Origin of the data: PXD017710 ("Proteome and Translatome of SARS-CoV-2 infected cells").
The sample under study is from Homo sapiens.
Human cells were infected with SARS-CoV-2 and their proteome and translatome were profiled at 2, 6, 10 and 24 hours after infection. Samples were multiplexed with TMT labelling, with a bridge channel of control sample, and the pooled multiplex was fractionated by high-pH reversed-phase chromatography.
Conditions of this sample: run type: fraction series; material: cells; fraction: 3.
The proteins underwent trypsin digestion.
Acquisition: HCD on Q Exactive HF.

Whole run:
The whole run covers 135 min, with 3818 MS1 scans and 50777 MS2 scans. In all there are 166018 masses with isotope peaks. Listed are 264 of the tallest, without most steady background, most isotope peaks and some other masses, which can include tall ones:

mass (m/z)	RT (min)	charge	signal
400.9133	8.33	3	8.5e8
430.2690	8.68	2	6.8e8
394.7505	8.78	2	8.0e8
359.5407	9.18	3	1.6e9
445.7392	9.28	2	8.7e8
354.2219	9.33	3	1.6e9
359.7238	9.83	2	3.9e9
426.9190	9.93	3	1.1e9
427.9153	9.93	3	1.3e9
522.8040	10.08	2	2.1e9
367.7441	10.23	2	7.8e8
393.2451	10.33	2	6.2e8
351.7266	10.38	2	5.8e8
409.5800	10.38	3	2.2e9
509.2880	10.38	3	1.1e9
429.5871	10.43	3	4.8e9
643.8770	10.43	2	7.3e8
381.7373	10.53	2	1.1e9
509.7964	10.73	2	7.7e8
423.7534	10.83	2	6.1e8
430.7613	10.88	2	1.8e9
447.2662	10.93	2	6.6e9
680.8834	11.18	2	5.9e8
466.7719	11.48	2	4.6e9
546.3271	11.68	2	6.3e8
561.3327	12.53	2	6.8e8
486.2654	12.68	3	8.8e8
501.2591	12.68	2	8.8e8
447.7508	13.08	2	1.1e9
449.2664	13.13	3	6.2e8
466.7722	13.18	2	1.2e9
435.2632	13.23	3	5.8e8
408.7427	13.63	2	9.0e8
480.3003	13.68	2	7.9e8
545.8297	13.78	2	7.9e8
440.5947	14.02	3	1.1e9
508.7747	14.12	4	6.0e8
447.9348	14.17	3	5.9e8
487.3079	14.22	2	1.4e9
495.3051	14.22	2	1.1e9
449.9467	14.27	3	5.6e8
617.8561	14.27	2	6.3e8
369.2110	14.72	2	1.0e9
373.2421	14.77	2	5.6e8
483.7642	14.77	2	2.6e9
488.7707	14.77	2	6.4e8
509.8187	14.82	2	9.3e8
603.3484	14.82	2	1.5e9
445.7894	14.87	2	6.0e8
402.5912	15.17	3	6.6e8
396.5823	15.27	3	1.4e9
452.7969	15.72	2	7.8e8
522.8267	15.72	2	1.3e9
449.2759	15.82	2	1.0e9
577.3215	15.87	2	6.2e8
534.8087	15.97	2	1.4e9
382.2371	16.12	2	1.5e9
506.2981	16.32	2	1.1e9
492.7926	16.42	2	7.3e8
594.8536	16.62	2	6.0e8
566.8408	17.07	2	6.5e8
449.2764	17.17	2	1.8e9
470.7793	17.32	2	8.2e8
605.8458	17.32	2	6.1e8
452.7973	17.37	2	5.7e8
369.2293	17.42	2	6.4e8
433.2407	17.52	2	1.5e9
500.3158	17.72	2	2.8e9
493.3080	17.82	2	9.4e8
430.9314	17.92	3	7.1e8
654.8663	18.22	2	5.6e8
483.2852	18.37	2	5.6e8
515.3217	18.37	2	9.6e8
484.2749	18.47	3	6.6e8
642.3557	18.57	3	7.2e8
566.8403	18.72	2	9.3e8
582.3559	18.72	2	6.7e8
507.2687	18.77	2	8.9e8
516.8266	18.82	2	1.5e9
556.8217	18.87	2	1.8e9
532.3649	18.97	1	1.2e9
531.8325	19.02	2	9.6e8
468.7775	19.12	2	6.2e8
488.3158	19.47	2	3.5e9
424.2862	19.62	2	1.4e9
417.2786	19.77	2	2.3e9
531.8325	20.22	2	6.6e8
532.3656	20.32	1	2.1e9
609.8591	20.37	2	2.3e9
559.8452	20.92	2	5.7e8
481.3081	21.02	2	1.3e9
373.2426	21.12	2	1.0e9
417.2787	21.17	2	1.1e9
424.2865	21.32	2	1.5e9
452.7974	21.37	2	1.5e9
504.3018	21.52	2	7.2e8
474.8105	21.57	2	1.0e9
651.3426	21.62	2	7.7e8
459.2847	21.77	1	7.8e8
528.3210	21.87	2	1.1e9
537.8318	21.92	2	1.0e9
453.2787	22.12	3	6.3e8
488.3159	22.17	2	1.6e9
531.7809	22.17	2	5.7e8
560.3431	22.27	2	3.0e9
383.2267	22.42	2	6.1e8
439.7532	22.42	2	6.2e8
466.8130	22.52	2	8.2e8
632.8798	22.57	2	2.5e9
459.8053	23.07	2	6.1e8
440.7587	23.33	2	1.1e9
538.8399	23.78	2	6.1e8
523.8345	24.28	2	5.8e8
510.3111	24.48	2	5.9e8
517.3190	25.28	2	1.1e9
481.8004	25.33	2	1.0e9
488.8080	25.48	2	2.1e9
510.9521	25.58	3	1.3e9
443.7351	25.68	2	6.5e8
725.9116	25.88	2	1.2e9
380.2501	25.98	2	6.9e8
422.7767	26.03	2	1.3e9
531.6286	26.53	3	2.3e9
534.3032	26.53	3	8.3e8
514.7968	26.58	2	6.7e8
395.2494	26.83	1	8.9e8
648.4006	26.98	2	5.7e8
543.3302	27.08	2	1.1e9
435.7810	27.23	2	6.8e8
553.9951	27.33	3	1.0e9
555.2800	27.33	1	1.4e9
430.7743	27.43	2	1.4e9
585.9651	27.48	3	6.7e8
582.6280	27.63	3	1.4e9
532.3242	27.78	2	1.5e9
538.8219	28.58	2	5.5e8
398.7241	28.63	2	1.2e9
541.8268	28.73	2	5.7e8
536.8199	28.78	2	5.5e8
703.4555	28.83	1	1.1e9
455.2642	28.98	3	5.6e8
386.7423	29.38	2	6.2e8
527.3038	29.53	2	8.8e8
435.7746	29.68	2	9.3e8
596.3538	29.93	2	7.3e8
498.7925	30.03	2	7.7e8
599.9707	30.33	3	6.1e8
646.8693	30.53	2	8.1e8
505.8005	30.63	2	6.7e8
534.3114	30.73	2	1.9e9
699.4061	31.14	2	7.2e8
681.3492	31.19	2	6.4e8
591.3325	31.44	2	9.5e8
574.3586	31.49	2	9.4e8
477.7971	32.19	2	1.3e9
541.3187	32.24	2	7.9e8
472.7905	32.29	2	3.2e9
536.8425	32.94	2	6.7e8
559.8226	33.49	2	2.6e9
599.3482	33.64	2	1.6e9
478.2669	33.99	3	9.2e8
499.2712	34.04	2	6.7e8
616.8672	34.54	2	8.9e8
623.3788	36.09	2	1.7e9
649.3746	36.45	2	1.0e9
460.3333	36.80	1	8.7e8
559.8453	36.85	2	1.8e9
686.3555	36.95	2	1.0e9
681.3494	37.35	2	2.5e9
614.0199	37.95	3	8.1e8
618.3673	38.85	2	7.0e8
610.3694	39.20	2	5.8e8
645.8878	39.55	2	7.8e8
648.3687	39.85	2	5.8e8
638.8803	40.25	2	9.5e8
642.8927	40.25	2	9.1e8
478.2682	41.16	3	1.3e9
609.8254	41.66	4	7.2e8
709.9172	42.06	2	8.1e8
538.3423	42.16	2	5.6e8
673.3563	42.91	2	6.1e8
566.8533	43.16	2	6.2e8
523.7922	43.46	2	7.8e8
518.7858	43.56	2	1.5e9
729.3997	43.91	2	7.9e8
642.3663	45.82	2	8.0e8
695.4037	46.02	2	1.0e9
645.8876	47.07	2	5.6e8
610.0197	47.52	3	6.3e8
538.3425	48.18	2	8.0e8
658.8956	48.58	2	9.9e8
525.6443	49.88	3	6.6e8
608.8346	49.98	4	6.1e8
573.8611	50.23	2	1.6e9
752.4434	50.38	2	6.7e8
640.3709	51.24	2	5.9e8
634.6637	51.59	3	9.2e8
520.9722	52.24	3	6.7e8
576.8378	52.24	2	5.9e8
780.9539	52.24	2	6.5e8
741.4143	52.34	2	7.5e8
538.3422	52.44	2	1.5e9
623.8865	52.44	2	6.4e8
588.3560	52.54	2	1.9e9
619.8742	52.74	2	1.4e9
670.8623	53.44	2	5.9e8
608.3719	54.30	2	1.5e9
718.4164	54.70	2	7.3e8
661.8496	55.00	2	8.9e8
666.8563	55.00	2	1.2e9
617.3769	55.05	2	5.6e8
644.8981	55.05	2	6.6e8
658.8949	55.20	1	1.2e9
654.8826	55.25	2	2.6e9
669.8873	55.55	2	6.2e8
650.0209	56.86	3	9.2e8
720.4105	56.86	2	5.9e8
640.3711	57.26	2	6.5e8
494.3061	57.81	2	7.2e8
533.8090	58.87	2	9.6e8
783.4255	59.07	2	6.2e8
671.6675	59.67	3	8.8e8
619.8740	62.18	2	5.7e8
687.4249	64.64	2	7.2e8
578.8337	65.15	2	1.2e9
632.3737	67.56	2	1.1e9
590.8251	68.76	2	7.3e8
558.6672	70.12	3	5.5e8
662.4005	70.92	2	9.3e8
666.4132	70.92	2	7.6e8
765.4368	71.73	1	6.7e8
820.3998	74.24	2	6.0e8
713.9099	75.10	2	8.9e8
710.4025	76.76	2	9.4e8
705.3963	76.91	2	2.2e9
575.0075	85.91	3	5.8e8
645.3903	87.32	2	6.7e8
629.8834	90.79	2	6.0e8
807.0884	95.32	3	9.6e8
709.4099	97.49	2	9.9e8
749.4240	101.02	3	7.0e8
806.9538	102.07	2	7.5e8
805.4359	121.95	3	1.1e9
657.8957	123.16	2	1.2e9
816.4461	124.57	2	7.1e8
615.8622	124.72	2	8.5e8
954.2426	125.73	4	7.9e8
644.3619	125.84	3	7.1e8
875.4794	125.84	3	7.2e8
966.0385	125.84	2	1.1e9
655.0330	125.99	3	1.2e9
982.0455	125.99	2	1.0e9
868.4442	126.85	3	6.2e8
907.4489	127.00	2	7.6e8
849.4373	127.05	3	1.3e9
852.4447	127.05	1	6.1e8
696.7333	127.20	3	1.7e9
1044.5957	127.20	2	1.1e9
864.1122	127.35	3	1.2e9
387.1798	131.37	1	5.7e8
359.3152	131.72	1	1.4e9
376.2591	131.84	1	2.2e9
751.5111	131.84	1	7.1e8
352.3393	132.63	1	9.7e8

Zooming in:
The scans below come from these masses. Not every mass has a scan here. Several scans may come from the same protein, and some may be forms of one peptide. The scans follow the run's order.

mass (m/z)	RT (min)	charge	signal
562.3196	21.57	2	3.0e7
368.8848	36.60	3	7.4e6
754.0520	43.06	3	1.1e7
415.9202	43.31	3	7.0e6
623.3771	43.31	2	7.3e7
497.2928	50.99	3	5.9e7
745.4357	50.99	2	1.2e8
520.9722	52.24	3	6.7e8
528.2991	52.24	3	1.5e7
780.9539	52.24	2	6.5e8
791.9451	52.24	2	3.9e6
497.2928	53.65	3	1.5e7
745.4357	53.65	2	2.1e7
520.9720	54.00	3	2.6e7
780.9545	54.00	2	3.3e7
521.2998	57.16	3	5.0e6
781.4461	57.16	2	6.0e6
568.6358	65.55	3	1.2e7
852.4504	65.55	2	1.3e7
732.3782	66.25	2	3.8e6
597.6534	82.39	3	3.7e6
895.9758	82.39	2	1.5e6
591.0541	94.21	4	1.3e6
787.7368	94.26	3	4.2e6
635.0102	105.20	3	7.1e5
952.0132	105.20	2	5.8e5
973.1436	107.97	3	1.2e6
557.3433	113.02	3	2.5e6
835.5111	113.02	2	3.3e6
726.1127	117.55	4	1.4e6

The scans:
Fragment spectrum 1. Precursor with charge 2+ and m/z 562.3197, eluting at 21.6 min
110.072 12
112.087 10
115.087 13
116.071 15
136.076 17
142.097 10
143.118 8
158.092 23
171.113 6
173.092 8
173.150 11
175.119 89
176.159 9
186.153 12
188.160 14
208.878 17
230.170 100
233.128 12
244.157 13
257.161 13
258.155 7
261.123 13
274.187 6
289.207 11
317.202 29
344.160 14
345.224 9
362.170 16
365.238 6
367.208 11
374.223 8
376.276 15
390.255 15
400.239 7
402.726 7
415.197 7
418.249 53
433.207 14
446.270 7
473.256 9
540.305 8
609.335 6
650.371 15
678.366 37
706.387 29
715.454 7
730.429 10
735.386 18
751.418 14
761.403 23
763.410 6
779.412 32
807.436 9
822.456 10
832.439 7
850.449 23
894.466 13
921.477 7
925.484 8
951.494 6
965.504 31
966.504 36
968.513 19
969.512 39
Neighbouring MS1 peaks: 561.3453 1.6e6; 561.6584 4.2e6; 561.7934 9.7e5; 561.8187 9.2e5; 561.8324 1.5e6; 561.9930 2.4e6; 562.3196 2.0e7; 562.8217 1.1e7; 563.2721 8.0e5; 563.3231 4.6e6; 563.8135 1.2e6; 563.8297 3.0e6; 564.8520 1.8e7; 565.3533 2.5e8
Annotated peaks: y1 +R 175.119; y2 +V 274.187; y3 +A 345.224; y4 +T 446.270; y5 +Y 609.335; y6 +P 706.387; y7 +T 807.436; b1 +[+229.1629]-S 317.202; b2 +T 418.249; b4 +PY 678.366; b5 +T 779.412; b6 +A 850.449; y1-NH3 158.092; y2-NH3 257.161; b2-H2O 400.239; b5-H2O 761.403; b6-H2O 832.439; a1 289.207; a2 390.255; a4 650.371; a5 751.418; a6 822.456; internal-AV-CO 143.118; internal-AV 171.113; internal-TA 173.092; internal-PY-CO 233.128; internal-PY 261.123; internal-TPY-H2O 344.160; internal-TPY 362.170; internal-PYTA 433.207; immonium R-NH3 112.087; immonium Y 136.076; intact tag 230.170
Best hit: [+229.1629]-STPYTAVR
Confidence: secure, 99%
Next best: none

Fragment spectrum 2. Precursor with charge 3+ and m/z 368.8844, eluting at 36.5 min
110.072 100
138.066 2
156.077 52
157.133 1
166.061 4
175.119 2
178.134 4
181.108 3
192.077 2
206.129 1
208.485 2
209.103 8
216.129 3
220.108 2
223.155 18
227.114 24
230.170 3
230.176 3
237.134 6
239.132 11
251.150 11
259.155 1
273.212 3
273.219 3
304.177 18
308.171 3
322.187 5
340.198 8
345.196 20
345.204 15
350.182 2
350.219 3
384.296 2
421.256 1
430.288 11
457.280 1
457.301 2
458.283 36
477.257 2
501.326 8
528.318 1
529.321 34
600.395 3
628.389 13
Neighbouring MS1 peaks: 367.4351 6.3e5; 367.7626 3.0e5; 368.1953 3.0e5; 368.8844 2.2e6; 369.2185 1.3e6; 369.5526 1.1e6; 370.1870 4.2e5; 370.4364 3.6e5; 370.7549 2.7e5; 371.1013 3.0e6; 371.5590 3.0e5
Annotated peaks: y1 +H 156.077; y2 +A 227.114; y3 +I 340.198; y4 +H 477.257; y4++ 239.132; b1 +[+229.1629]-D 345.196; b2 +L 458.283; b3 +A 529.321; b4 +V 628.389; y1-H2O 138.066; y2-H2O 209.103; y3-H2O 322.187; a2 430.288; a3 501.326; a4 600.395; internal-HI-CO 223.155; internal-VH 237.134; internal-HI 251.150; internal-AVH 308.171; internal-VHI 350.219; internal-LAVH 421.256; immonium H 110.072; intact tag 230.170
Best hit: [+229.1629]-DLAVHIAH
Confidence: secure, 99%
Next best: none

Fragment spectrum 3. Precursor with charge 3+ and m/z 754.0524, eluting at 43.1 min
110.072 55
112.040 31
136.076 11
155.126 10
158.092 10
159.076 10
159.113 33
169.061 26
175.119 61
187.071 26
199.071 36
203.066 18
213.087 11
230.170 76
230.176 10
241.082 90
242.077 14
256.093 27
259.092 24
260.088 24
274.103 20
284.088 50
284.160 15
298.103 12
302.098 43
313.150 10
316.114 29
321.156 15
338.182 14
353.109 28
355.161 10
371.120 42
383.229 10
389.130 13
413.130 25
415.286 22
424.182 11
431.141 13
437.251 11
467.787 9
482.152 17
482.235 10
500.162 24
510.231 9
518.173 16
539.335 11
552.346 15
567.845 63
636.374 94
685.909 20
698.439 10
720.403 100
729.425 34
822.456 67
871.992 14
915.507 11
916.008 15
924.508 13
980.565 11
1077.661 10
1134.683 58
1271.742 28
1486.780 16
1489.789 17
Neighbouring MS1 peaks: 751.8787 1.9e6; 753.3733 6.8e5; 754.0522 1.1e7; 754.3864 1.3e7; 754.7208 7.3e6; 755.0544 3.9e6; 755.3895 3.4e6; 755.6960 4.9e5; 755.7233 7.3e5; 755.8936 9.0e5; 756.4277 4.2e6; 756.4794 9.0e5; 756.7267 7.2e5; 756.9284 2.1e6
Annotated peaks: y1 +R 175.119; y2 +Y 338.182; y3 +V 437.251; y6 +PSV 720.403; y7 +K[+229.1629] 1077.661; y7++ 539.335; y8 +G 1134.683; y8++ 567.845; y9 +H 1271.742; y9++ 636.374; y10++ +V 685.909; y11++ +S 729.425; y13++ +GE 822.456; y14++ +V 871.992; y15++ +S 915.507; b2 +[+42.0106]-SE 259.092; b3 +G 316.114; b4 +D 431.141; b5 +S 518.173; y1-NH3 158.092; y2-NH3 321.156; b2-H2O 241.082; b3-H2O 298.103; b4-H2O 413.130; b5-H2O 500.162; internal-EG-CO 159.076; internal-EG-H2O 169.061; internal-EG 187.071; internal-DS 203.066; internal-GDS-H2O 242.077; internal-GES-H2O 256.093; internal-GDS 260.088; internal-GES 274.103; internal-EGD-H2O 284.088; internal-PSV 284.160; internal-EGD 302.098; internal-PSVV 383.229; internal-EGDS 389.130; internal-GK[+229.1629] 415.286; internal-HGK[+229.1629] 552.346; immonium H 110.072; immonium Y 136.076; intact tag 230.170; y15++ isotope 916.008
Best hit: [+42.0106]-SEGDSVGESVHGK[+229.1629]PSVVYR
Confidence: secure, 99%
Next best: none

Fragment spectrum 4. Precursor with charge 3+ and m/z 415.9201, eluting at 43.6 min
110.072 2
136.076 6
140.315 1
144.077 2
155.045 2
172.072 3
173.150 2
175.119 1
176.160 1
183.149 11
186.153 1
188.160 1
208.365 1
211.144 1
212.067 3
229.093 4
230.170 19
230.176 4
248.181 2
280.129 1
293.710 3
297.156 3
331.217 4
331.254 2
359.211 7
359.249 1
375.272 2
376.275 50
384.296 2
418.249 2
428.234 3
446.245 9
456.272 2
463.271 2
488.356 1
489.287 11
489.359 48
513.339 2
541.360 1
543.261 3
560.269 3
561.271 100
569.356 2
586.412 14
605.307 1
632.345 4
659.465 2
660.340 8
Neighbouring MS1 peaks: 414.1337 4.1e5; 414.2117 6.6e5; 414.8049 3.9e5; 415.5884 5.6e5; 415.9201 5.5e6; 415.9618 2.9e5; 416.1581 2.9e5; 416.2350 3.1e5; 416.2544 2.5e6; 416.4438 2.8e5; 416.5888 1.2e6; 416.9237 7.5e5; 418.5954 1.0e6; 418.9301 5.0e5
Annotated peaks: y1 +K[+229.1629] 376.275; y2 +L 489.359; y3 +P 586.412; y3++ 293.710; b1 +[+229.1629]-E 359.211; b2 +S 446.245; b3 +D 561.271; b4 +V 660.340; y1-NH3 359.249; b2-H2O 428.234; b3-H2O 543.261; a1 331.217; a2 418.249; a4 632.345; internal-PL-CO 183.149; internal-PL 211.144; intact tag 230.170
Best hit: [+229.1629]-ESDVPLK[+229.1629]
Confidence: secure, 99%
Next best: none

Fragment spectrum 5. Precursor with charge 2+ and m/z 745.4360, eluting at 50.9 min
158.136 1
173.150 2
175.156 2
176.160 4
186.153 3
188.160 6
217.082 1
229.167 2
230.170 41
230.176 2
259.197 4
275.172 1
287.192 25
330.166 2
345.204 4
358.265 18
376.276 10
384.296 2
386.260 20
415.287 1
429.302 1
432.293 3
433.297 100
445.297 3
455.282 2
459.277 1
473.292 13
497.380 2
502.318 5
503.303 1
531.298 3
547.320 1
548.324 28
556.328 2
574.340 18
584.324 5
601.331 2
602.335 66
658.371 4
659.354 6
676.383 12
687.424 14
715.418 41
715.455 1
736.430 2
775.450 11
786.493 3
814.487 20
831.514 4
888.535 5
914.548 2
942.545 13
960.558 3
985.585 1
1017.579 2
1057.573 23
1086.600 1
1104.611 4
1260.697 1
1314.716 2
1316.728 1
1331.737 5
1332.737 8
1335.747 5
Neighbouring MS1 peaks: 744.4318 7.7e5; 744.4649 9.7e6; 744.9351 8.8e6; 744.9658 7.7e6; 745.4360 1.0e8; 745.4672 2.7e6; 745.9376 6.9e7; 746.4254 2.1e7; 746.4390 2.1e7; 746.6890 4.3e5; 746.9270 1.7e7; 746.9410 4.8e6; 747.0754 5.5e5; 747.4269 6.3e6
Annotated peaks: y1 +K[+229.1629] 376.276; y2 +G 433.297; y3 +N[+0.9840] 548.324; y4 +Q 676.383; y5 +V 775.450; y6 +I 888.535; y7 +E 1017.579; y8 +S 1104.611; b1 +[+229.1629]-G 287.192; b2 +V 386.260; b3 +S 473.292; b4 +E 602.335; b5 +I 715.418; b6 +V 814.487; b7 +Q 942.545; b8 +N[+0.9840] 1057.573; y2-H2O 415.287; y3-NH3 531.298; y4-H2O 658.371; y4-NH3 659.354; y8-H2O 1086.600; b3-H2O 455.282; b4-H2O 584.324; a1 259.197; a2 358.265; a3 445.297; a4 574.340; a5 687.424; a6 786.493; a7 914.548; precursor-H2O++ 736.430; internal-SE 217.082; internal-SEI 330.166; intact tag 230.170
Best hit: [+229.1629]-GVSEIVQN[+0.9840]GK[+229.1629]
Confidence: secure, 99%
Next best: none

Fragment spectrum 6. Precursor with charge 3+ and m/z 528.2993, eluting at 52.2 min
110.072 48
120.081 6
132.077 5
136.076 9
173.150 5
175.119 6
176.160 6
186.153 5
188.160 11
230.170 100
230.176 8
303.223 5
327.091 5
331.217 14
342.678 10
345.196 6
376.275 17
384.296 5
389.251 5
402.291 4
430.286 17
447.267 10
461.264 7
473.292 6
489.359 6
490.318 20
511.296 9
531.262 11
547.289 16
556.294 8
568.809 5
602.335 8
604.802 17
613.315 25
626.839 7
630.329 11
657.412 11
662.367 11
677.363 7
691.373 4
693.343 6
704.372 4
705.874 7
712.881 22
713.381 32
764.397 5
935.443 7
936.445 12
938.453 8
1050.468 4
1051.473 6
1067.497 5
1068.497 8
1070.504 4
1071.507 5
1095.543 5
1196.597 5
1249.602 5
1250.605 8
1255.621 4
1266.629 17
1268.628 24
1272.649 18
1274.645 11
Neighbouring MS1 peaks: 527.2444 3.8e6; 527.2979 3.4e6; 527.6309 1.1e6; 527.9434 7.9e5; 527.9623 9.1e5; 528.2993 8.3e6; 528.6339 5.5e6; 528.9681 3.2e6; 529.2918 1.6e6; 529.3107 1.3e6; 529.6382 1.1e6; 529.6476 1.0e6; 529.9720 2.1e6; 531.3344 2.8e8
Annotated peaks: y1 +K[+229.1629] 376.275; y2 +N 490.318; y4++ +GD[+21.9819] 342.678; y9++ 626.839; b1 +[+229.1629]-T 331.217; b2 +V 430.286; b4 +VQ 657.412; y2-NH3 473.292; a1 303.223; a2 402.291; intact tag 230.170
Best hit: [+229.1629]-TVVQLEGDNK[+229.1629] with a sodium ion in place of a proton (+21.982 Da); the site is not settled
Confidence: probable, 90%
Next best: none

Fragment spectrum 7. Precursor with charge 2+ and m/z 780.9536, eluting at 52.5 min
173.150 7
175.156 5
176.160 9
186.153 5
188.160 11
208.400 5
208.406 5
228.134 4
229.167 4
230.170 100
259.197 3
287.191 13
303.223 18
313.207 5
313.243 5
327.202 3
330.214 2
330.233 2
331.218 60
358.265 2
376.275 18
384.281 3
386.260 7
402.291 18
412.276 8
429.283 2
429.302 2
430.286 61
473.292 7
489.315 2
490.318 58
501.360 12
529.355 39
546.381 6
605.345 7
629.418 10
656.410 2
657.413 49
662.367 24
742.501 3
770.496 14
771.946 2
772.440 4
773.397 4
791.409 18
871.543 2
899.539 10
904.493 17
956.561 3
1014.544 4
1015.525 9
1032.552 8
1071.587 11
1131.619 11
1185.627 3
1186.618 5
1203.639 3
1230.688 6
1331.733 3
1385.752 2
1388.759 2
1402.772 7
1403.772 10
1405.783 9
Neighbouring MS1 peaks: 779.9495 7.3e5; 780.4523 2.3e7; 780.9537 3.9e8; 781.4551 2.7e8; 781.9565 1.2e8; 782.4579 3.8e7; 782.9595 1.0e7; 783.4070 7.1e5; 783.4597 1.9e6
Compared with scan 6, the neutral mass is about 21.98 Da lighter. The peaks in common include scan 6's b1, b2, b4, y1 and y2.
Annotated peaks: y1 +K[+229.1629] 376.275; y2 +N 490.318; y3 +D 605.345; y4 +G 662.367; y5 +E 791.409; y6 +L 904.493; y7 +Q 1032.552; y8 +V 1131.619; y9 +V 1230.688; b1 +[+229.1629]-T 331.218; b2 +V 430.286; b3 +V 529.355; b4 +Q 657.413; b5 +L 770.496; b6 +E 899.539; b7 +G 956.561; b8 +D 1071.587; b9 +N 1185.627; y1-H2O 358.265; y2-NH3 473.292; y5-H2O 773.397; y7-H2O 1014.544; y7-NH3 1015.525; b2-H2O 412.276; a1 303.223; a2 402.291; a3 501.360; a4 629.418; a5 742.501; a6 871.543; precursor-H2O++ 771.946; precursor-NH3++ 772.440; internal-VQ 228.134; internal-VVQ 327.202; intact tag 230.170
Best hit: [+229.1629]-TVVQLEGDNK[+229.1629]
Confidence: secure, 99%
Next best: none

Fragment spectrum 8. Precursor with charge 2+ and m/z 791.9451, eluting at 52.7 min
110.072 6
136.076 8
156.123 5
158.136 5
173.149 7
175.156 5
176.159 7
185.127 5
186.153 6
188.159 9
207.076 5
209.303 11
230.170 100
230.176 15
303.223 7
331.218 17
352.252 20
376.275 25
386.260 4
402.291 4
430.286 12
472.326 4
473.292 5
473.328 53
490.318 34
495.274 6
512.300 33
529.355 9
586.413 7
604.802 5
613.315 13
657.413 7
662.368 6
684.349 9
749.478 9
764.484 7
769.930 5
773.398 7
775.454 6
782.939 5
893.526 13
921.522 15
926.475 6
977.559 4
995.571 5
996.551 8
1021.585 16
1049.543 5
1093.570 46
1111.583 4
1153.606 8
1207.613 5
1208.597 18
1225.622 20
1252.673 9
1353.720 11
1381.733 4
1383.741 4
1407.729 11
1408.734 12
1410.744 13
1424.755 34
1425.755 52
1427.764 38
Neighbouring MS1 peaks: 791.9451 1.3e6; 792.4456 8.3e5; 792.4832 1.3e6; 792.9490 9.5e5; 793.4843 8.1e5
Same neutral mass as scan 6, at another charge. A modification may sit on another residue here, which would move the fragments between the two sites. The peaks in common include that scan's b1, b2, b4, y1 and y2.
Annotated peaks: y1 +K[+229.1629] 376.275; y2 +N 490.318; y4 +GD 662.368; y6 +LE[+21.9819] 926.475; y8 +VQ 1153.606; y9 +V 1252.673; b1 +[+229.1629]-T 331.218; b2 +V 430.286; b3 +V 529.355; b4 +Q 657.413; b6 +LE[+21.9819] 921.522; b8 +GD 1093.570; b9 +N 1207.613; y2-NH3 473.292; a1 303.223; a2 402.291; a6 893.526; precursor-H2O++ 782.939; intact tag 230.170
Best hit: [+229.1629]-TVVQLEGDNK[+229.1629] and a sodium ion in place of a proton (+21.982 Da), position not fixed by the fragments
Confidence: probable, 90%
Next best: none

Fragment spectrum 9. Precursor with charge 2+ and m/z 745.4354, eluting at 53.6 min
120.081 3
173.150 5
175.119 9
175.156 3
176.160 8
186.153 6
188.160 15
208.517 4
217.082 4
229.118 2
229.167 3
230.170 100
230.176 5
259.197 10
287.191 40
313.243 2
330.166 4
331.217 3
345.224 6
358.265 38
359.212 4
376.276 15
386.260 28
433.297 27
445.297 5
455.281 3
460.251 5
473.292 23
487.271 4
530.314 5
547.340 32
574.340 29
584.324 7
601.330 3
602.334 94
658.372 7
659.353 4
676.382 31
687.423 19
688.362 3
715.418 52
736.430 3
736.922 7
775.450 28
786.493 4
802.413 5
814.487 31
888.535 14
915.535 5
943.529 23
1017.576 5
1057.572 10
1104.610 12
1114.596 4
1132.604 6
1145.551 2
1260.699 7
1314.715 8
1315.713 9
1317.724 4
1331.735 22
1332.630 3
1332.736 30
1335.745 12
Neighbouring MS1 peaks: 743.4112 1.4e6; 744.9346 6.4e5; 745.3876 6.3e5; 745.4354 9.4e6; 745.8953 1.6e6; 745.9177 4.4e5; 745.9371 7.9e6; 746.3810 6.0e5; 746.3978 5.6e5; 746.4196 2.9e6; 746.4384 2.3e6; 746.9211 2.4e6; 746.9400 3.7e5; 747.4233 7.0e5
The same precursor as scan 5, but 3 min later. A modification may sit on another residue here, which would move the fragments between the two sites. Shared peaks include that scan's b8, y1, y2, y4, y5, y6, y7 and y8.
Annotated peaks: y1 +K[+229.1629] 376.276; y2 +G 433.297; y3 +N 547.340; y4 +Q[+0.9840] 676.382; y5 +V 775.450; y6 +I 888.535; y7 +E 1017.576; y8 +S 1104.610; b1 +[+229.1629]-G 287.191; b2 +V 386.260; b3 +S 473.292; b4 +E 602.334; b5 +I 715.418; b6 +V 814.487; b7 +Q[+0.9840] 943.529; b8 +N 1057.572; b9 +G 1114.596; y3-NH3 530.314; y4-H2O 658.372; y4-NH3 659.353; b3-H2O 455.281; b4-H2O 584.324; a1 259.197; a2 358.265; a3 445.297; a4 574.340; a5 687.423; a6 786.493; a7 915.535; precursor-H2O++ 736.430; precursor-NH3++ 736.922; internal-SE 217.082; internal-VQ[+0.9840] 229.118; internal-SEI 330.166; intact tag 230.170
Best hit: [+229.1629]-GVSEIVQ[+0.9840]NGK[+229.1629]
Confidence: secure, 99%
Next best: none

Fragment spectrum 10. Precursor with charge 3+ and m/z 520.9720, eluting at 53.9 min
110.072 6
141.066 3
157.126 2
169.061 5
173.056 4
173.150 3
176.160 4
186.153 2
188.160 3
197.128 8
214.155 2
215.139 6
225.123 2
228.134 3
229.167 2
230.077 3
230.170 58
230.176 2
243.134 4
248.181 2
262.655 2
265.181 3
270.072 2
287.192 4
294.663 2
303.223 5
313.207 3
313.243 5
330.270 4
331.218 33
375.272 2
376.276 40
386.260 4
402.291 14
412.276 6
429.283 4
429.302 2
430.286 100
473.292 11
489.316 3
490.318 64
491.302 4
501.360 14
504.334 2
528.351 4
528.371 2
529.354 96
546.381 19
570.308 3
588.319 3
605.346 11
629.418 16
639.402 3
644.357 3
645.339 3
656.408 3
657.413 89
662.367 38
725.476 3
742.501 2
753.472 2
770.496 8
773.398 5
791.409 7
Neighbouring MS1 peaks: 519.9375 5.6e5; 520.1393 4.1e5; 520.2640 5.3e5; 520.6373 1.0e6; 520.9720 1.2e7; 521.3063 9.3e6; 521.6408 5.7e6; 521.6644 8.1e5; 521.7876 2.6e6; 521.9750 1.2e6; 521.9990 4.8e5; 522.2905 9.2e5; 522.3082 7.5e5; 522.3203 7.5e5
Same neutral mass as scan 7, in a different charge state. Recurring here: scan 7's b3, b4, b5, y1, y2, y3, y4 and y5.
Annotated peaks: y1 +K[+229.1629] 376.276; y2 +N 490.318; y3 +D 605.346; y4 +G 662.367; y5 +E 791.409; b1 +[+229.1629]-T 331.218; b2 +V 430.286; b3 +V 529.354; b4 +Q 657.413; b5 +L 770.496; y2-NH3 473.292; y3-NH3 588.319; y3-NH3++ 294.663; y4-H2O 644.357; y4-NH3 645.339; y5-H2O 773.398; b2-H2O 412.276; b4-H2O 639.402; b5-NH3 753.472; a1 303.223; a2 402.291; a3 501.360; a4 629.418; a5 742.501; internal-GD 173.056; internal-LE-CO 215.139; internal-LE-H2O 225.123; internal-VQ 228.134; internal-DN 230.077; internal-LE 243.134; intact tag 230.170
Best hit: [+229.1629]-TVVQLEGDNK[+229.1629]
Confidence: secure, 99%
Next best: none

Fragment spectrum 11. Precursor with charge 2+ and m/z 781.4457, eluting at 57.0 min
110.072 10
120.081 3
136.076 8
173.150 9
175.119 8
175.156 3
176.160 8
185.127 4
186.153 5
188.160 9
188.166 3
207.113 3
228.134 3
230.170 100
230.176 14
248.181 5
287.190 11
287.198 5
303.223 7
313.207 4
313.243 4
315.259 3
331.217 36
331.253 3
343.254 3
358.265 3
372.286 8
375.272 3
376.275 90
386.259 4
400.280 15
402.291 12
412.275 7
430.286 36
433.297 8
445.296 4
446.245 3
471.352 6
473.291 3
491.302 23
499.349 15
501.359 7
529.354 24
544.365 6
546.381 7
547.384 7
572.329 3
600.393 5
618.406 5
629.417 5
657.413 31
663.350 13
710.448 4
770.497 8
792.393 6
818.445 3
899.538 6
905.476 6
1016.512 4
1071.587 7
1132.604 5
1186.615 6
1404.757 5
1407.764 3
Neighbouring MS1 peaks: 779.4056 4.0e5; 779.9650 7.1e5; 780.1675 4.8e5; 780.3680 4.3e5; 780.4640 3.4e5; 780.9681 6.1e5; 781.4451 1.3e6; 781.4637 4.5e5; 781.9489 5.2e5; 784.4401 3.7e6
Compared with scan 10, the neutral mass is about 0.98 Da heavier. The peaks in common include that scan's b1, b2, b3, b4, b5 and y1. Shifted by that mass: scan 10's y2 to 491.302, y4 to 663.350, y5 to 792.393.
Annotated peaks: y1 +K[+229.1629] 376.275; y2 +N[+0.9840] 491.302; y4 +GD 663.350; y5 +E 792.393; y6 +L 905.476; y8 +VQ 1132.604; b1 +[+229.1629]-T 331.217; b2 +V 430.286; b3 +V 529.354; b4 +Q 657.413; b5 +L 770.497; b6 +E 899.538; b8 +GD 1071.587; b9 +N[+0.9840] 1186.615; y1-H2O 358.265; y2-H2O 473.291; y7-NH3 1016.512; b2-H2O 412.275; a1 303.223; a2 402.291; a3 501.359; a4 629.417; internal-VQ 228.134; intact tag 230.170
Best hit: [+229.1629]-TVVQLEGDN[+0.9840]K[+229.1629]
Confidence: secure, 99%
Next best: none

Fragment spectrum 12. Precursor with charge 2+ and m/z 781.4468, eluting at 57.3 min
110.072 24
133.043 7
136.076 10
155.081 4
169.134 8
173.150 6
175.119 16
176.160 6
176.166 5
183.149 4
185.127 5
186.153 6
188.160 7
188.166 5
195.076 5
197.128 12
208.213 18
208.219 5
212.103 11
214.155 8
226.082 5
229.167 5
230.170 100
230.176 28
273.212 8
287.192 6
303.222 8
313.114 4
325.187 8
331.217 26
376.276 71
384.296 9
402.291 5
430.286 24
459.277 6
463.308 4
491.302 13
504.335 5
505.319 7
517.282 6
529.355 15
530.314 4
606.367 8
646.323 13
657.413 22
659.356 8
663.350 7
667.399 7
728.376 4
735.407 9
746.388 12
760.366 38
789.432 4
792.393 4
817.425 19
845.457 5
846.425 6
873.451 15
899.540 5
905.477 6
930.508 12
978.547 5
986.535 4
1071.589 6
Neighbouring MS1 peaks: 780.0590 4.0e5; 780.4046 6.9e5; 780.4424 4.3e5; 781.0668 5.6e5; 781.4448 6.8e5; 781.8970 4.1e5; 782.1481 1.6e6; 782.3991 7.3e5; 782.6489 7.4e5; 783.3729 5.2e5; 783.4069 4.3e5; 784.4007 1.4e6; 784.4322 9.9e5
The same precursor as scan 11 and at about the same time. Shared peaks include scan 11's b4, b6, b8, y1, y2, y4, y5 and y6.
Annotated peaks: y1 +K[+229.1629] 376.276; y2 +N[+0.9840] 491.302; y4 +GD 663.350; y5 +E 792.393; y6 +L 905.477; b1 +[+229.1629]-T 331.217; b2 +V 430.286; b3 +V 529.355; b4 +Q 657.413; b6 +LE 899.540; b8 +GD 1071.589; y4-NH3 646.323; a1 303.222; a2 402.291; intact tag 230.170
Best hit: [+229.1629]-TVVQLEGDN[+0.9840]K[+229.1629]
Confidence: secure, 99%
Next best: none

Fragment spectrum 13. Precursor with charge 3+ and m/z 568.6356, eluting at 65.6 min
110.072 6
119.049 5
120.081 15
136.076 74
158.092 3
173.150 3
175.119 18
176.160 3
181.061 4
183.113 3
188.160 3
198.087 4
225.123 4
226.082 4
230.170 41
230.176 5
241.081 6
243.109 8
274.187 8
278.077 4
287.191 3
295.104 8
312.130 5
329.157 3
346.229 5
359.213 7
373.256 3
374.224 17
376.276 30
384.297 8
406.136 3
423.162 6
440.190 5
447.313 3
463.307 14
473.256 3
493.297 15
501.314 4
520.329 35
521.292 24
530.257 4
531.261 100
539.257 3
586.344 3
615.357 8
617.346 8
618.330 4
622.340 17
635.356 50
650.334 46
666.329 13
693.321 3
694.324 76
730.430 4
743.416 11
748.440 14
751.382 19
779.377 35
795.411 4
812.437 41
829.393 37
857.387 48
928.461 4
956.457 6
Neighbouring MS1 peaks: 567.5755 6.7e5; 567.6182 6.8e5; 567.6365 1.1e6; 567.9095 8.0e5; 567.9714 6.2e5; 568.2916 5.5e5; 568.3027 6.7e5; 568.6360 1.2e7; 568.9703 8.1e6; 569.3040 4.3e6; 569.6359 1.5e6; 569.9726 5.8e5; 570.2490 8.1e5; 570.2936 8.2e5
Annotated peaks: y1 +K[+229.1629] 376.276; y2 +S 463.307; y3 +G 520.329; y4 +N[+0.9840] 635.356; y5 +L 748.440; b1 +[+229.1629]-E 359.213; b3 +GD 531.261; b4 +Y 694.324; b5 +Y 857.387; b6 +V 956.457; y4-H2O 617.346; y4-NH3 618.330; y5-H2O 730.430; a4 666.329; a5 829.393; a6 928.461; immonium Y 136.076; intact tag 230.170
Best hit: [+229.1629]-EGDYYVLN[+0.9840]GSK[+229.1629]
Confidence: probable, 90%
Next best: none

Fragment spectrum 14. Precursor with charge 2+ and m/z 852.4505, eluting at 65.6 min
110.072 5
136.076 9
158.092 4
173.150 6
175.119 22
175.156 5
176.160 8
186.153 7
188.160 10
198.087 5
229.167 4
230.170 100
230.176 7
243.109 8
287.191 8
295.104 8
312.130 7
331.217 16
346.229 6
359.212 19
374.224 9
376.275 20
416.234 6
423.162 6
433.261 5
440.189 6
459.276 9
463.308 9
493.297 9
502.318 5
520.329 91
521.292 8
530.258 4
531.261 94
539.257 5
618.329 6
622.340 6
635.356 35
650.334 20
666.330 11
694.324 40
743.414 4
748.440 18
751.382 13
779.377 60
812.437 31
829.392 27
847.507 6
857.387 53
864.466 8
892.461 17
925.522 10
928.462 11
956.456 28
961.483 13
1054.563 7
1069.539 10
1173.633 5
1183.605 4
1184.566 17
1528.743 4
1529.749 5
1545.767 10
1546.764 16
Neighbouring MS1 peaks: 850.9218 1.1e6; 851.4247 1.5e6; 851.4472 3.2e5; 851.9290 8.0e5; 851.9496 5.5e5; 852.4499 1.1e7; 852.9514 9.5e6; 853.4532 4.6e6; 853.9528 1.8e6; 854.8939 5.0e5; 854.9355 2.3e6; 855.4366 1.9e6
Same neutral mass as scan 13, in a different charge state and at about the same time. Recurring here: that scan's b4, b5, b6, y1, y2, y3, y4 and y5.
Annotated peaks: y1 +K[+229.1629] 376.275; y2 +S 463.308; y3 +G 520.329; y4 +N[+0.9840] 635.356; y5 +L 748.440; y6 +V 847.507; y8 +YY 1173.633; b1 +[+229.1629]-E 359.212; b2 +G 416.234; b3 +D 531.261; b4 +Y 694.324; b5 +Y 857.387; b6 +V 956.456; b7 +L 1069.539; b8 +N[+0.9840] 1184.566; y3-H2O 502.318; y4-NH3 618.329; a1 331.217; a4 666.330; a5 829.392; a6 928.462; immonium Y 136.076; intact tag 230.170
Best hit: [+229.1629]-EGDYYVLN[+0.9840]GSK[+229.1629]
Confidence: secure, 99%
Next best: none

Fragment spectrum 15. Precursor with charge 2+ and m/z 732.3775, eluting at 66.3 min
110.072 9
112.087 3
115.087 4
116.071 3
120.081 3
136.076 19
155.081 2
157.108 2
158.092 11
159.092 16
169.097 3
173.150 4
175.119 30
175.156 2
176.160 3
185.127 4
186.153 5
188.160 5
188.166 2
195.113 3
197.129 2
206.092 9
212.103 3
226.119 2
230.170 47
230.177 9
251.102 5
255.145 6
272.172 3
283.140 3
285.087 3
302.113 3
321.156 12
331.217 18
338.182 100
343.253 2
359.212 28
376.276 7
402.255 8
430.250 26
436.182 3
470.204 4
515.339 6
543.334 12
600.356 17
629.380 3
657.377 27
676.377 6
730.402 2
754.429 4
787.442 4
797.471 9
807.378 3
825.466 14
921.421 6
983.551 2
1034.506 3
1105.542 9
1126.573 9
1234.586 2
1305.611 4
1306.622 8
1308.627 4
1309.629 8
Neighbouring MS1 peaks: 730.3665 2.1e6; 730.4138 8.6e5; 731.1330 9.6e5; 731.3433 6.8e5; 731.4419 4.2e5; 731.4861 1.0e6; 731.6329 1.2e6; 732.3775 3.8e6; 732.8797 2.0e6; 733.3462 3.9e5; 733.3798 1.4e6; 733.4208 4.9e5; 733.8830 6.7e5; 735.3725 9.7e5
Annotated peaks: y1 +R 175.119; y2 +Y 338.182; y6 807.378; y8 +GG 921.421; y9 +L 1034.506; y10 +A 1105.542; b1 +[+229.1629]-E 359.212; b2 +A 430.250; b3 +L 543.334; b4 +G 600.356; b5 +G 657.377; b6 +P 754.429; b7 +A 825.466; b9 +WD 1126.573; y1-H2O 157.108; y1-NH3 158.092; y2-NH3 321.156; y3-NH3 436.182; a1 331.217; a2 402.255; a3 515.339; a5 629.380; a7 797.471; internal-GP 155.081; internal-PA 169.097; internal-AL 185.127; internal-GGP 212.103; internal-GPA 226.119; internal-GGPA 283.140; internal-WD 302.113; internal-PAWD 470.204; immonium R-NH3 112.087; immonium Y 136.076; immonium W 159.092; intact tag 230.170
Best hit: [+229.1629]-EALGGPAWDYR
Confidence: secure, 99%
Next best: none

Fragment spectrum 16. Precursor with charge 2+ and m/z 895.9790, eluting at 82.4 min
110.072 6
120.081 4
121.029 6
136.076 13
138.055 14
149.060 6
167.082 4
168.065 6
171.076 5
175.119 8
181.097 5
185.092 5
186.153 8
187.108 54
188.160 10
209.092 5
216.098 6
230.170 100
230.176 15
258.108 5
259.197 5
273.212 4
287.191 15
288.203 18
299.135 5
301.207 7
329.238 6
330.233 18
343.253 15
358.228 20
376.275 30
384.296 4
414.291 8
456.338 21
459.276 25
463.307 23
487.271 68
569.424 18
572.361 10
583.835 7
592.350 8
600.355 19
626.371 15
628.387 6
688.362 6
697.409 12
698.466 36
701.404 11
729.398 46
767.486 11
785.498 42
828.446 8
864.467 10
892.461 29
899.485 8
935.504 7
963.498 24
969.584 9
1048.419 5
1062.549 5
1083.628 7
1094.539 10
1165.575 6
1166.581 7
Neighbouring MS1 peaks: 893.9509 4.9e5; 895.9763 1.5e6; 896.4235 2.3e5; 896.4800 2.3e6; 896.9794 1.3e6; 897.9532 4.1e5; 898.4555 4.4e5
Annotated peaks: y1 +K[+229.1629] 376.275; y2 +S 463.307; y3 +Y 626.371; y4 +A 697.409; y5 +M 828.446; y6 +A 899.485; y7 +Y 1062.549; b1 +[+229.1629]-G 287.191; b2 +A 358.228; b3 +E 487.271; b4 +I 600.355; b5 +E 729.398; b6 +Y 892.461; b7 +A 963.498; b8 +M 1094.539; b9 +A 1165.575; a1 259.197; a2 330.233; a3 459.276; a4 572.361; a5 701.404; a6 864.467; a7 935.504; immonium Y 136.076; intact tag 230.170; b9 isotope 1166.581
Best hit: [+229.1629]-GAEIEYAMAYSK[+229.1629]
Confidence: secure, 99%
Next best: none

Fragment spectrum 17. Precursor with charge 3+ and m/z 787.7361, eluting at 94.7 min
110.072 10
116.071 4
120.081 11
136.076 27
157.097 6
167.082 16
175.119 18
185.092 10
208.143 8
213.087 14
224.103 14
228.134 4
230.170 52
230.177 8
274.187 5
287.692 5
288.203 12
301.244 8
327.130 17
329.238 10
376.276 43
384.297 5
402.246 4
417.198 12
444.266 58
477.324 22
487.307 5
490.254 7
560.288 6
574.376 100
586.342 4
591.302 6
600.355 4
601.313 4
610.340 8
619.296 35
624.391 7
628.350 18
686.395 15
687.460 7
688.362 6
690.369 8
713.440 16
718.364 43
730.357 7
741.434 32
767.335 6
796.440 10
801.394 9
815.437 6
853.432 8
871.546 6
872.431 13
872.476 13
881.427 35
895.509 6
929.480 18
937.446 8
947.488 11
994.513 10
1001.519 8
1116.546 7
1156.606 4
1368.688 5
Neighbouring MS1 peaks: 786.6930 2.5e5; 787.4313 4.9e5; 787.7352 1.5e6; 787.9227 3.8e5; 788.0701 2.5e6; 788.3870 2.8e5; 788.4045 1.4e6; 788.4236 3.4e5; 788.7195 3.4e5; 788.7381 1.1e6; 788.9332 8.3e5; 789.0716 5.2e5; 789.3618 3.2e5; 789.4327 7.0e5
Annotated peaks: y1 +K[+229.1629] 376.276; y2 +T 477.324; y3 +P 574.376; y3++ 287.692; y4 +L 687.460; y6 +PS 871.546; b1 +[+229.1629]-V 329.238; b2 +D 444.266; b4 +PS 628.350; b5 +L 741.434; b6 +M 872.476; b7 +E 1001.519; b8 +D 1116.546; b4-H2O 610.340; a1 301.244; a4 600.355; a5 713.440; intact tag 230.170
Best hit: [+229.1629]-VDPSLMEDSDDGPSLPTK[+229.1629]
Confidence: secure, 99%
Next best: none
Likely interfering peptide: [+229.1629]-DQQEAALVDM[+15.9949]VNDGVEDLR, charge 3, m/z 788.05; its peaks: y1 175.119; y2 288.203; b3 601.313; y6 688.362; b4 730.357; b5 801.394; b6 872.431

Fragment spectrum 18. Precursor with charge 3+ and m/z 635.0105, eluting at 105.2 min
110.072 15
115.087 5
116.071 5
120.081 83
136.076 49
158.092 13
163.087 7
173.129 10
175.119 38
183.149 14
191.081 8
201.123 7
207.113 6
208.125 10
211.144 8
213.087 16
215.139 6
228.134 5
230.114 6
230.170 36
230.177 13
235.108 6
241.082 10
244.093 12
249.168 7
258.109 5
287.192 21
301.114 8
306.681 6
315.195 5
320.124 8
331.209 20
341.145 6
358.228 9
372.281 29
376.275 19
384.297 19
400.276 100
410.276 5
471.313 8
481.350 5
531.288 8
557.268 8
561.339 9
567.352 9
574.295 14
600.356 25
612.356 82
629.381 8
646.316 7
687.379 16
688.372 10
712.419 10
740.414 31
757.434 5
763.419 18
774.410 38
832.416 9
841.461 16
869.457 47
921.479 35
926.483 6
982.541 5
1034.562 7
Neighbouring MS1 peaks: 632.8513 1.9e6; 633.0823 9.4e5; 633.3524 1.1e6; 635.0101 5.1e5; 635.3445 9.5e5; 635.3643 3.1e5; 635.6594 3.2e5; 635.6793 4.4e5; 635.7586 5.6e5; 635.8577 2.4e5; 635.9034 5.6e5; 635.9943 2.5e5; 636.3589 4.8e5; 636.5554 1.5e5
Annotated peaks: y1 +R 175.119; y3 +GV 331.209; y5 +NE 574.295; y6 +L 687.379; y7 +S 774.410; y8 +F 921.479; y9 +L 1034.562; b1 +[+229.1629]-G 287.192; b2 +L 400.276; b4 +PD 612.356; b5 +Q 740.414; b6 +E 869.457; b7 +L 982.541; y1-NH3 158.092; y5-NH3 557.268; a2 372.281; a5 712.419; a6 841.461; internal-SL-CO 173.129; internal-LP-CO 183.149; internal-SL 201.123; internal-FS-CO 207.113; internal-LP 211.144; internal-PD 213.087; internal-LN 228.134; internal-QE-CO 230.114; internal-FS 235.108; internal-DQ 244.093; internal-QE 258.109; internal-NEG 301.114; internal-PDQ 341.145; immonium F 120.081; intact tag 230.170
Best hit: [+229.1629]-GLPDQELFSLNEGVR
Confidence: secure, 99%
Next best: none
Likely interfering peptide: [+229.1629]-QIEYYFSVDNLER, charge 3, m/z 635.66; its peaks: b2 471.313; y4 531.288; b3 600.356; y5 646.316; b4 763.419; y7 832.416; b5 926.483

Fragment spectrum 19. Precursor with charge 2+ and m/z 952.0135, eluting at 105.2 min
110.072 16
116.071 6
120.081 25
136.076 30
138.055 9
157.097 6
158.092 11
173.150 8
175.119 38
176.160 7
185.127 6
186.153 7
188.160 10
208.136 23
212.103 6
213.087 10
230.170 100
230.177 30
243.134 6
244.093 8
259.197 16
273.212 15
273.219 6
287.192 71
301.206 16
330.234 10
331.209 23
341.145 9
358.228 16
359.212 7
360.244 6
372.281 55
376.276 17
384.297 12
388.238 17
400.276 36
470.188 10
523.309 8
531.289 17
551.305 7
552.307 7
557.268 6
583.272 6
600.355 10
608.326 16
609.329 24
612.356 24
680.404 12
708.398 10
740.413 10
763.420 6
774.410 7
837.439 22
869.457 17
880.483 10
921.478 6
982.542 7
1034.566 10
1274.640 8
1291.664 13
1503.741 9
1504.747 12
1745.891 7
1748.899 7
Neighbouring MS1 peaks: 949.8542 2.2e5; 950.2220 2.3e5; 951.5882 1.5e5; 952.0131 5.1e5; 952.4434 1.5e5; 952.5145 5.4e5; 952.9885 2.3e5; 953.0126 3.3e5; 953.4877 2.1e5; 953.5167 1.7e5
The same neutral mass as scan 18, in a different charge state and at about the same time. Shared peaks include that scan's b5, b6, b7, y1, y3, y7, y8 and y9.
Annotated peaks: y1 +R 175.119; y3 +GV 331.209; y7 774.410; y8 +F 921.478; y9 +L 1034.566; y11 +QE 1291.664; y13 +PD 1503.741; b1 +[+229.1629]-G 287.192; b2 +L 400.276; b4 +PD 612.356; b5 +Q 740.413; b6 +E 869.457; b7 +L 982.542; y1-NH3 158.092; y5-NH3 557.268; y11-NH3 1274.640; a1 259.197; a2 372.281; internal-PDQ 341.145; internal-PDQE 470.188; internal-PDQEL 583.272; immonium F 120.081; intact tag 230.170; y13 isotope 1504.747
Best hit: [+229.1629]-GLPDQELFSLNEGVR
Confidence: secure, 99%
Next best: none

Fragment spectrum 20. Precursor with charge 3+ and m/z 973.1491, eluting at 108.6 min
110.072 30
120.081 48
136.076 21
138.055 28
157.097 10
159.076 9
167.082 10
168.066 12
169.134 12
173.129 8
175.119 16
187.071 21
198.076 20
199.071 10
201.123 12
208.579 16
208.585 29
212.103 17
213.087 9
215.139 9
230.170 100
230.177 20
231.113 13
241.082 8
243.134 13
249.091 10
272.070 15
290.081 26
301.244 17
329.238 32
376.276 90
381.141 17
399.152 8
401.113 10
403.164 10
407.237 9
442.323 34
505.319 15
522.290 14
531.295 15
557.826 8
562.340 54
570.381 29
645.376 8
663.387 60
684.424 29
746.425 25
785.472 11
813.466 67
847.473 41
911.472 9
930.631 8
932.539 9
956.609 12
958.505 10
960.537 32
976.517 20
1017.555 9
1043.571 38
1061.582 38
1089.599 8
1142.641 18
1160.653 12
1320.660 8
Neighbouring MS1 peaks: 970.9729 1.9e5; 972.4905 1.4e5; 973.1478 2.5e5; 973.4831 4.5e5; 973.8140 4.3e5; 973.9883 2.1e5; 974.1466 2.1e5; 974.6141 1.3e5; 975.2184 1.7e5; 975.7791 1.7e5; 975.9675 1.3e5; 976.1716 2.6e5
Annotated peaks: y1 +K[+229.1629] 376.276; y2 +E 505.319; y3 +G 562.340; y4 +T 663.387; y6 +TM[+15.9949] 911.472; b1 +[+229.1629]-V 329.238; b2 +I 442.323; b3 +Q 570.381; b4 +N 684.424; b5 +E 813.466; b6 +F 960.537; b7 +T 1061.582; b8 +V 1160.653; y4-H2O 645.376; y5-CH4SO 746.425; y6-CH4SO 847.473; y7-CH4SO 976.517; y8-CH4SO 1089.599; b7-H2O 1043.571; b8-H2O 1142.641; a1 301.244; a5 785.472; a6 932.539; internal-VG 157.097; internal-TG 159.076; internal-TV-CO 173.129; internal-GE 187.071; internal-TV 201.123; internal-EL-CO 215.139; internal-EL 243.134; internal-TM[+15.9949] 249.091; internal-EC[+57.0215]-H2O 272.070; internal-EC[+57.0215] 290.081; internal-C[+57.0215]EL 403.164; immonium F 120.081; intact tag 230.170
Best hit: [+229.1629]-VIQNEFTVGEEC[+57.0215]ELETM[+15.9949]TGEK[+229.1629]
Confidence: secure, 99%
Next best: none

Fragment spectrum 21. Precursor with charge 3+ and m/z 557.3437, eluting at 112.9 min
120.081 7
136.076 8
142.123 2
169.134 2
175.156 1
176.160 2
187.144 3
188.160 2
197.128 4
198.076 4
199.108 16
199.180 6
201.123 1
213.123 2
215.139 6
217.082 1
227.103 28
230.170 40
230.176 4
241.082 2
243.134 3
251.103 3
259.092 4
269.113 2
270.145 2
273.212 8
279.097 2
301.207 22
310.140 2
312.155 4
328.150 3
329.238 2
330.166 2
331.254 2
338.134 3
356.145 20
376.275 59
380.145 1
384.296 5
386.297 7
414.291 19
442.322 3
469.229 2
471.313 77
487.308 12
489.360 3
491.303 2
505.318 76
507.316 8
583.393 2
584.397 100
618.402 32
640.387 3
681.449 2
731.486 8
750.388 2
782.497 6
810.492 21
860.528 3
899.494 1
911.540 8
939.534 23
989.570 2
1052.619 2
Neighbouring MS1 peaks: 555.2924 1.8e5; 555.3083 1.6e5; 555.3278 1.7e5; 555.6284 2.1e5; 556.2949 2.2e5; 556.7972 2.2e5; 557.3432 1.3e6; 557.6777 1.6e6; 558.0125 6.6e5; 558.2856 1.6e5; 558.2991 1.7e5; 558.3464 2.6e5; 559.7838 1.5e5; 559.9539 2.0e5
Annotated peaks: y1 +K[+229.1629] 376.275; y2 +Q[+0.9840] 505.318; y3 +I 618.402; y4 +L 731.486; y5 +E 860.528; y6 +E 989.570; b1 +[+229.1629]-A 301.207; b2 +I 414.291; b3 +G 471.313; b4 +L 584.397; b5 +P 681.449; b6 +E 810.492; b7 +E 939.534; b8 +L 1052.619; y2-H2O 487.308; a1 273.212; a2 386.297; a6 782.497; a7 911.540; internal-PE-CO 199.108; internal-EL-CO 215.139; internal-PE 227.103; internal-EE-H2O 241.082; internal-EL 243.134; internal-EE 259.092; internal-PEE-H2O 338.134; internal-PEE 356.145; internal-LPEE 469.229; intact tag 230.170
Best hit: [+229.1629]-AIGLPEELIQ[+0.9840]K[+229.1629]
Confidence: secure, 99%
Next best: none

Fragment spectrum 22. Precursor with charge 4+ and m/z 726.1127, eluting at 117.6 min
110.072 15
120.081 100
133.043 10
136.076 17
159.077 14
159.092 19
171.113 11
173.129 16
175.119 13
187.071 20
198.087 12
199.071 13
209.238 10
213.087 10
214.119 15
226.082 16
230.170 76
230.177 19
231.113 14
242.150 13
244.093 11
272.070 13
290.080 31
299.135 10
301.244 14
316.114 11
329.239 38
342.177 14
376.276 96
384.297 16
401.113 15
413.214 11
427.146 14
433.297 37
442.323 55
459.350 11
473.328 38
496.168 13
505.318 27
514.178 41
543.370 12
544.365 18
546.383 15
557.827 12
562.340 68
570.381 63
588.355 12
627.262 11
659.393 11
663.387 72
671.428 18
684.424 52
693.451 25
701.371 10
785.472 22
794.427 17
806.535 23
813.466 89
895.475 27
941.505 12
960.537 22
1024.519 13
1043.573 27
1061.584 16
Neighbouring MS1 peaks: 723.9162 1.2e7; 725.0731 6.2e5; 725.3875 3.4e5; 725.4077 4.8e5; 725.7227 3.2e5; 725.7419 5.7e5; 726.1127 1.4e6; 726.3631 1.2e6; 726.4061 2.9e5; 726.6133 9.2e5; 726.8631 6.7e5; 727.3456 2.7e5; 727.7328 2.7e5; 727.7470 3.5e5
Relative to scan 20, the neutral mass is about 16.00 Da lighter. Recurring here: that scan's b4, b5, b6, b7, y1, y2, y3 and y4. Shifted by that mass: that scan's y6 to 895.475.
Annotated peaks: y1 +K[+229.1629] 376.276; y2 +E 505.318; y3 +G 562.340; y4 +T 663.387; y5 +M 794.427; y6 +T 895.475; y7 +E 1024.519; b1 +[+229.1629]-V 329.239; b2 +I 442.323; b3 +Q 570.381; b4 +N 684.424; b5 +E 813.466; b6 +F 960.537; b7 +T 1061.584; b7-H2O 1043.573; a1 301.244; a5 785.472; internal-TG 159.077; internal-GE 187.071; internal-NE-H2O 226.082; internal-IQ 242.150; internal-NE 244.093; internal-EC[+57.0215]-H2O 272.070; internal-EC[+57.0215] 290.080; internal-GEE 316.114; immonium F 120.081; immonium C(cam) 133.043; intact tag 230.170
Best hit: [+229.1629]-VIQNEFTVGEEC[+57.0215]ELETMTGEK[+229.1629]
Confidence: secure, 99%
Next best: none

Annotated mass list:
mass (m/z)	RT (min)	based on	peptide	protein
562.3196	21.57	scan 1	[+229.1629]-STPYTAVR	RER1
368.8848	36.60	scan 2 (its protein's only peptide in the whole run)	[+229.1629]-DLAVHIAH	AARSD1 (rests on one peptide)
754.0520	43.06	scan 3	[+42.0106]-SEGDSVGESVHGK[+229.1629]PSVVYR	RER1
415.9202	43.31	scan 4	[+229.1629]-ESDVPLK[+229.1629]	MYDGF
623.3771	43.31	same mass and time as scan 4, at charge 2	[+229.1629]-ESDVPLK[+229.1629]	MYDGF
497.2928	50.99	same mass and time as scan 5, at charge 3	[+229.1629]-GVSEIVQN[+0.9840]GK[+229.1629]	FABP1
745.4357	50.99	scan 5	[+229.1629]-GVSEIVQN[+0.9840]GK[+229.1629]	FABP1
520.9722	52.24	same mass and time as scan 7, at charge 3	[+229.1629]-TVVQLEGDNK[+229.1629]	FABP1 (or a close relative)
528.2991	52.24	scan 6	[+229.1629]-TVVQLEGDNK[+229.1629] with a sodium ion in place of a proton (+21.982 Da) (unlocalised)	FABP1 (or a close relative)
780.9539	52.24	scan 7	[+229.1629]-TVVQLEGDNK[+229.1629]	FABP1 (or a close relative)
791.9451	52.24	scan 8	[+229.1629]-TVVQLEGDNK[+229.1629] with a sodium ion in place of a proton (+21.982 Da); the site is not settled	FABP1 (or a close relative)
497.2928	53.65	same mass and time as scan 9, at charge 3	[+229.1629]-GVSEIVQ[+0.9840]NGK[+229.1629]	FABP1
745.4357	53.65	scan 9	[+229.1629]-GVSEIVQ[+0.9840]NGK[+229.1629]	FABP1
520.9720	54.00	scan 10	[+229.1629]-TVVQLEGDNK[+229.1629]	FABP1 (or a close relative)
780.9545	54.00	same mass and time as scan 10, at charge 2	[+229.1629]-TVVQLEGDNK[+229.1629]	FABP1 (or a close relative)
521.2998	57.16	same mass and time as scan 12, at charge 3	[+229.1629]-TVVQLEGDN[+0.9840]K[+229.1629]	FABP1 (or a close relative)
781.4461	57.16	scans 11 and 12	[+229.1629]-TVVQLEGDN[+0.9840]K[+229.1629]	FABP1 (or a close relative)
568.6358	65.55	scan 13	[+229.1629]-EGDYYVLN[+0.9840]GSK[+229.1629]	ACADSB
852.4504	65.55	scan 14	[+229.1629]-EGDYYVLN[+0.9840]GSK[+229.1629]	ACADSB
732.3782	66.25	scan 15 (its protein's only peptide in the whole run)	[+229.1629]-EALGGPAWDYR	ITPR2 (rests on one peptide)
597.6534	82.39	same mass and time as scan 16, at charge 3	[+229.1629]-GAEIEYAMAYSK[+229.1629]	MYDGF
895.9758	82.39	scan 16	[+229.1629]-GAEIEYAMAYSK[+229.1629]	MYDGF
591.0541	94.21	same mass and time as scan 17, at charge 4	[+229.1629]-VDPSLMEDSDDGPSLPTK[+229.1629]	RER1
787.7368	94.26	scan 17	[+229.1629]-VDPSLMEDSDDGPSLPTK[+229.1629]	RER1
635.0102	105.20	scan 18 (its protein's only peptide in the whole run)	[+229.1629]-GLPDQELFSLNEGVR	PRR5 (rests on one peptide)
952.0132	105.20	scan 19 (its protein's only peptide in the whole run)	[+229.1629]-GLPDQELFSLNEGVR	PRR5 (rests on one peptide)
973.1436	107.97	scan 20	[+229.1629]-VIQNEFTVGEEC[+57.0215]ELETM[+15.9949]TGEK[+229.1629]	FABP1 (or a close relative)
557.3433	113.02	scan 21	[+229.1629]-AIGLPEELIQ[+0.9840]K[+229.1629]	FABP1
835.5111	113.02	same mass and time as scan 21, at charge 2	[+229.1629]-AIGLPEELIQ[+0.9840]K[+229.1629]	FABP1
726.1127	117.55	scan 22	[+229.1629]-VIQNEFTVGEEC[+57.0215]ELETMTGEK[+229.1629]	FABP1 (or a close relative)

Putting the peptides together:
- Scans 1, 3 and 17: 3 peptides of Protein RER1 (RER1, O15258). These scans cover residues 2-20, 36-43 and 87-104 of its 196 residues.
- Scans 4 and 16: 2 peptides of Myeloid-derived growth factor (MYDGF, Q969H8). These scans cover residues 114-125 and 131-137 of its 173 residues.
- Scans 5, 6, 7, 8, 9, 10, 11, 12, 20, 21 and 22: 4 peptides of Fatty acid-binding protein, liver (FABP1, P07148). These scans cover residues 21-31, 37-46, 58-78 and 81-90 of its 127 residues. 2 of the peptides could also come from a close relative.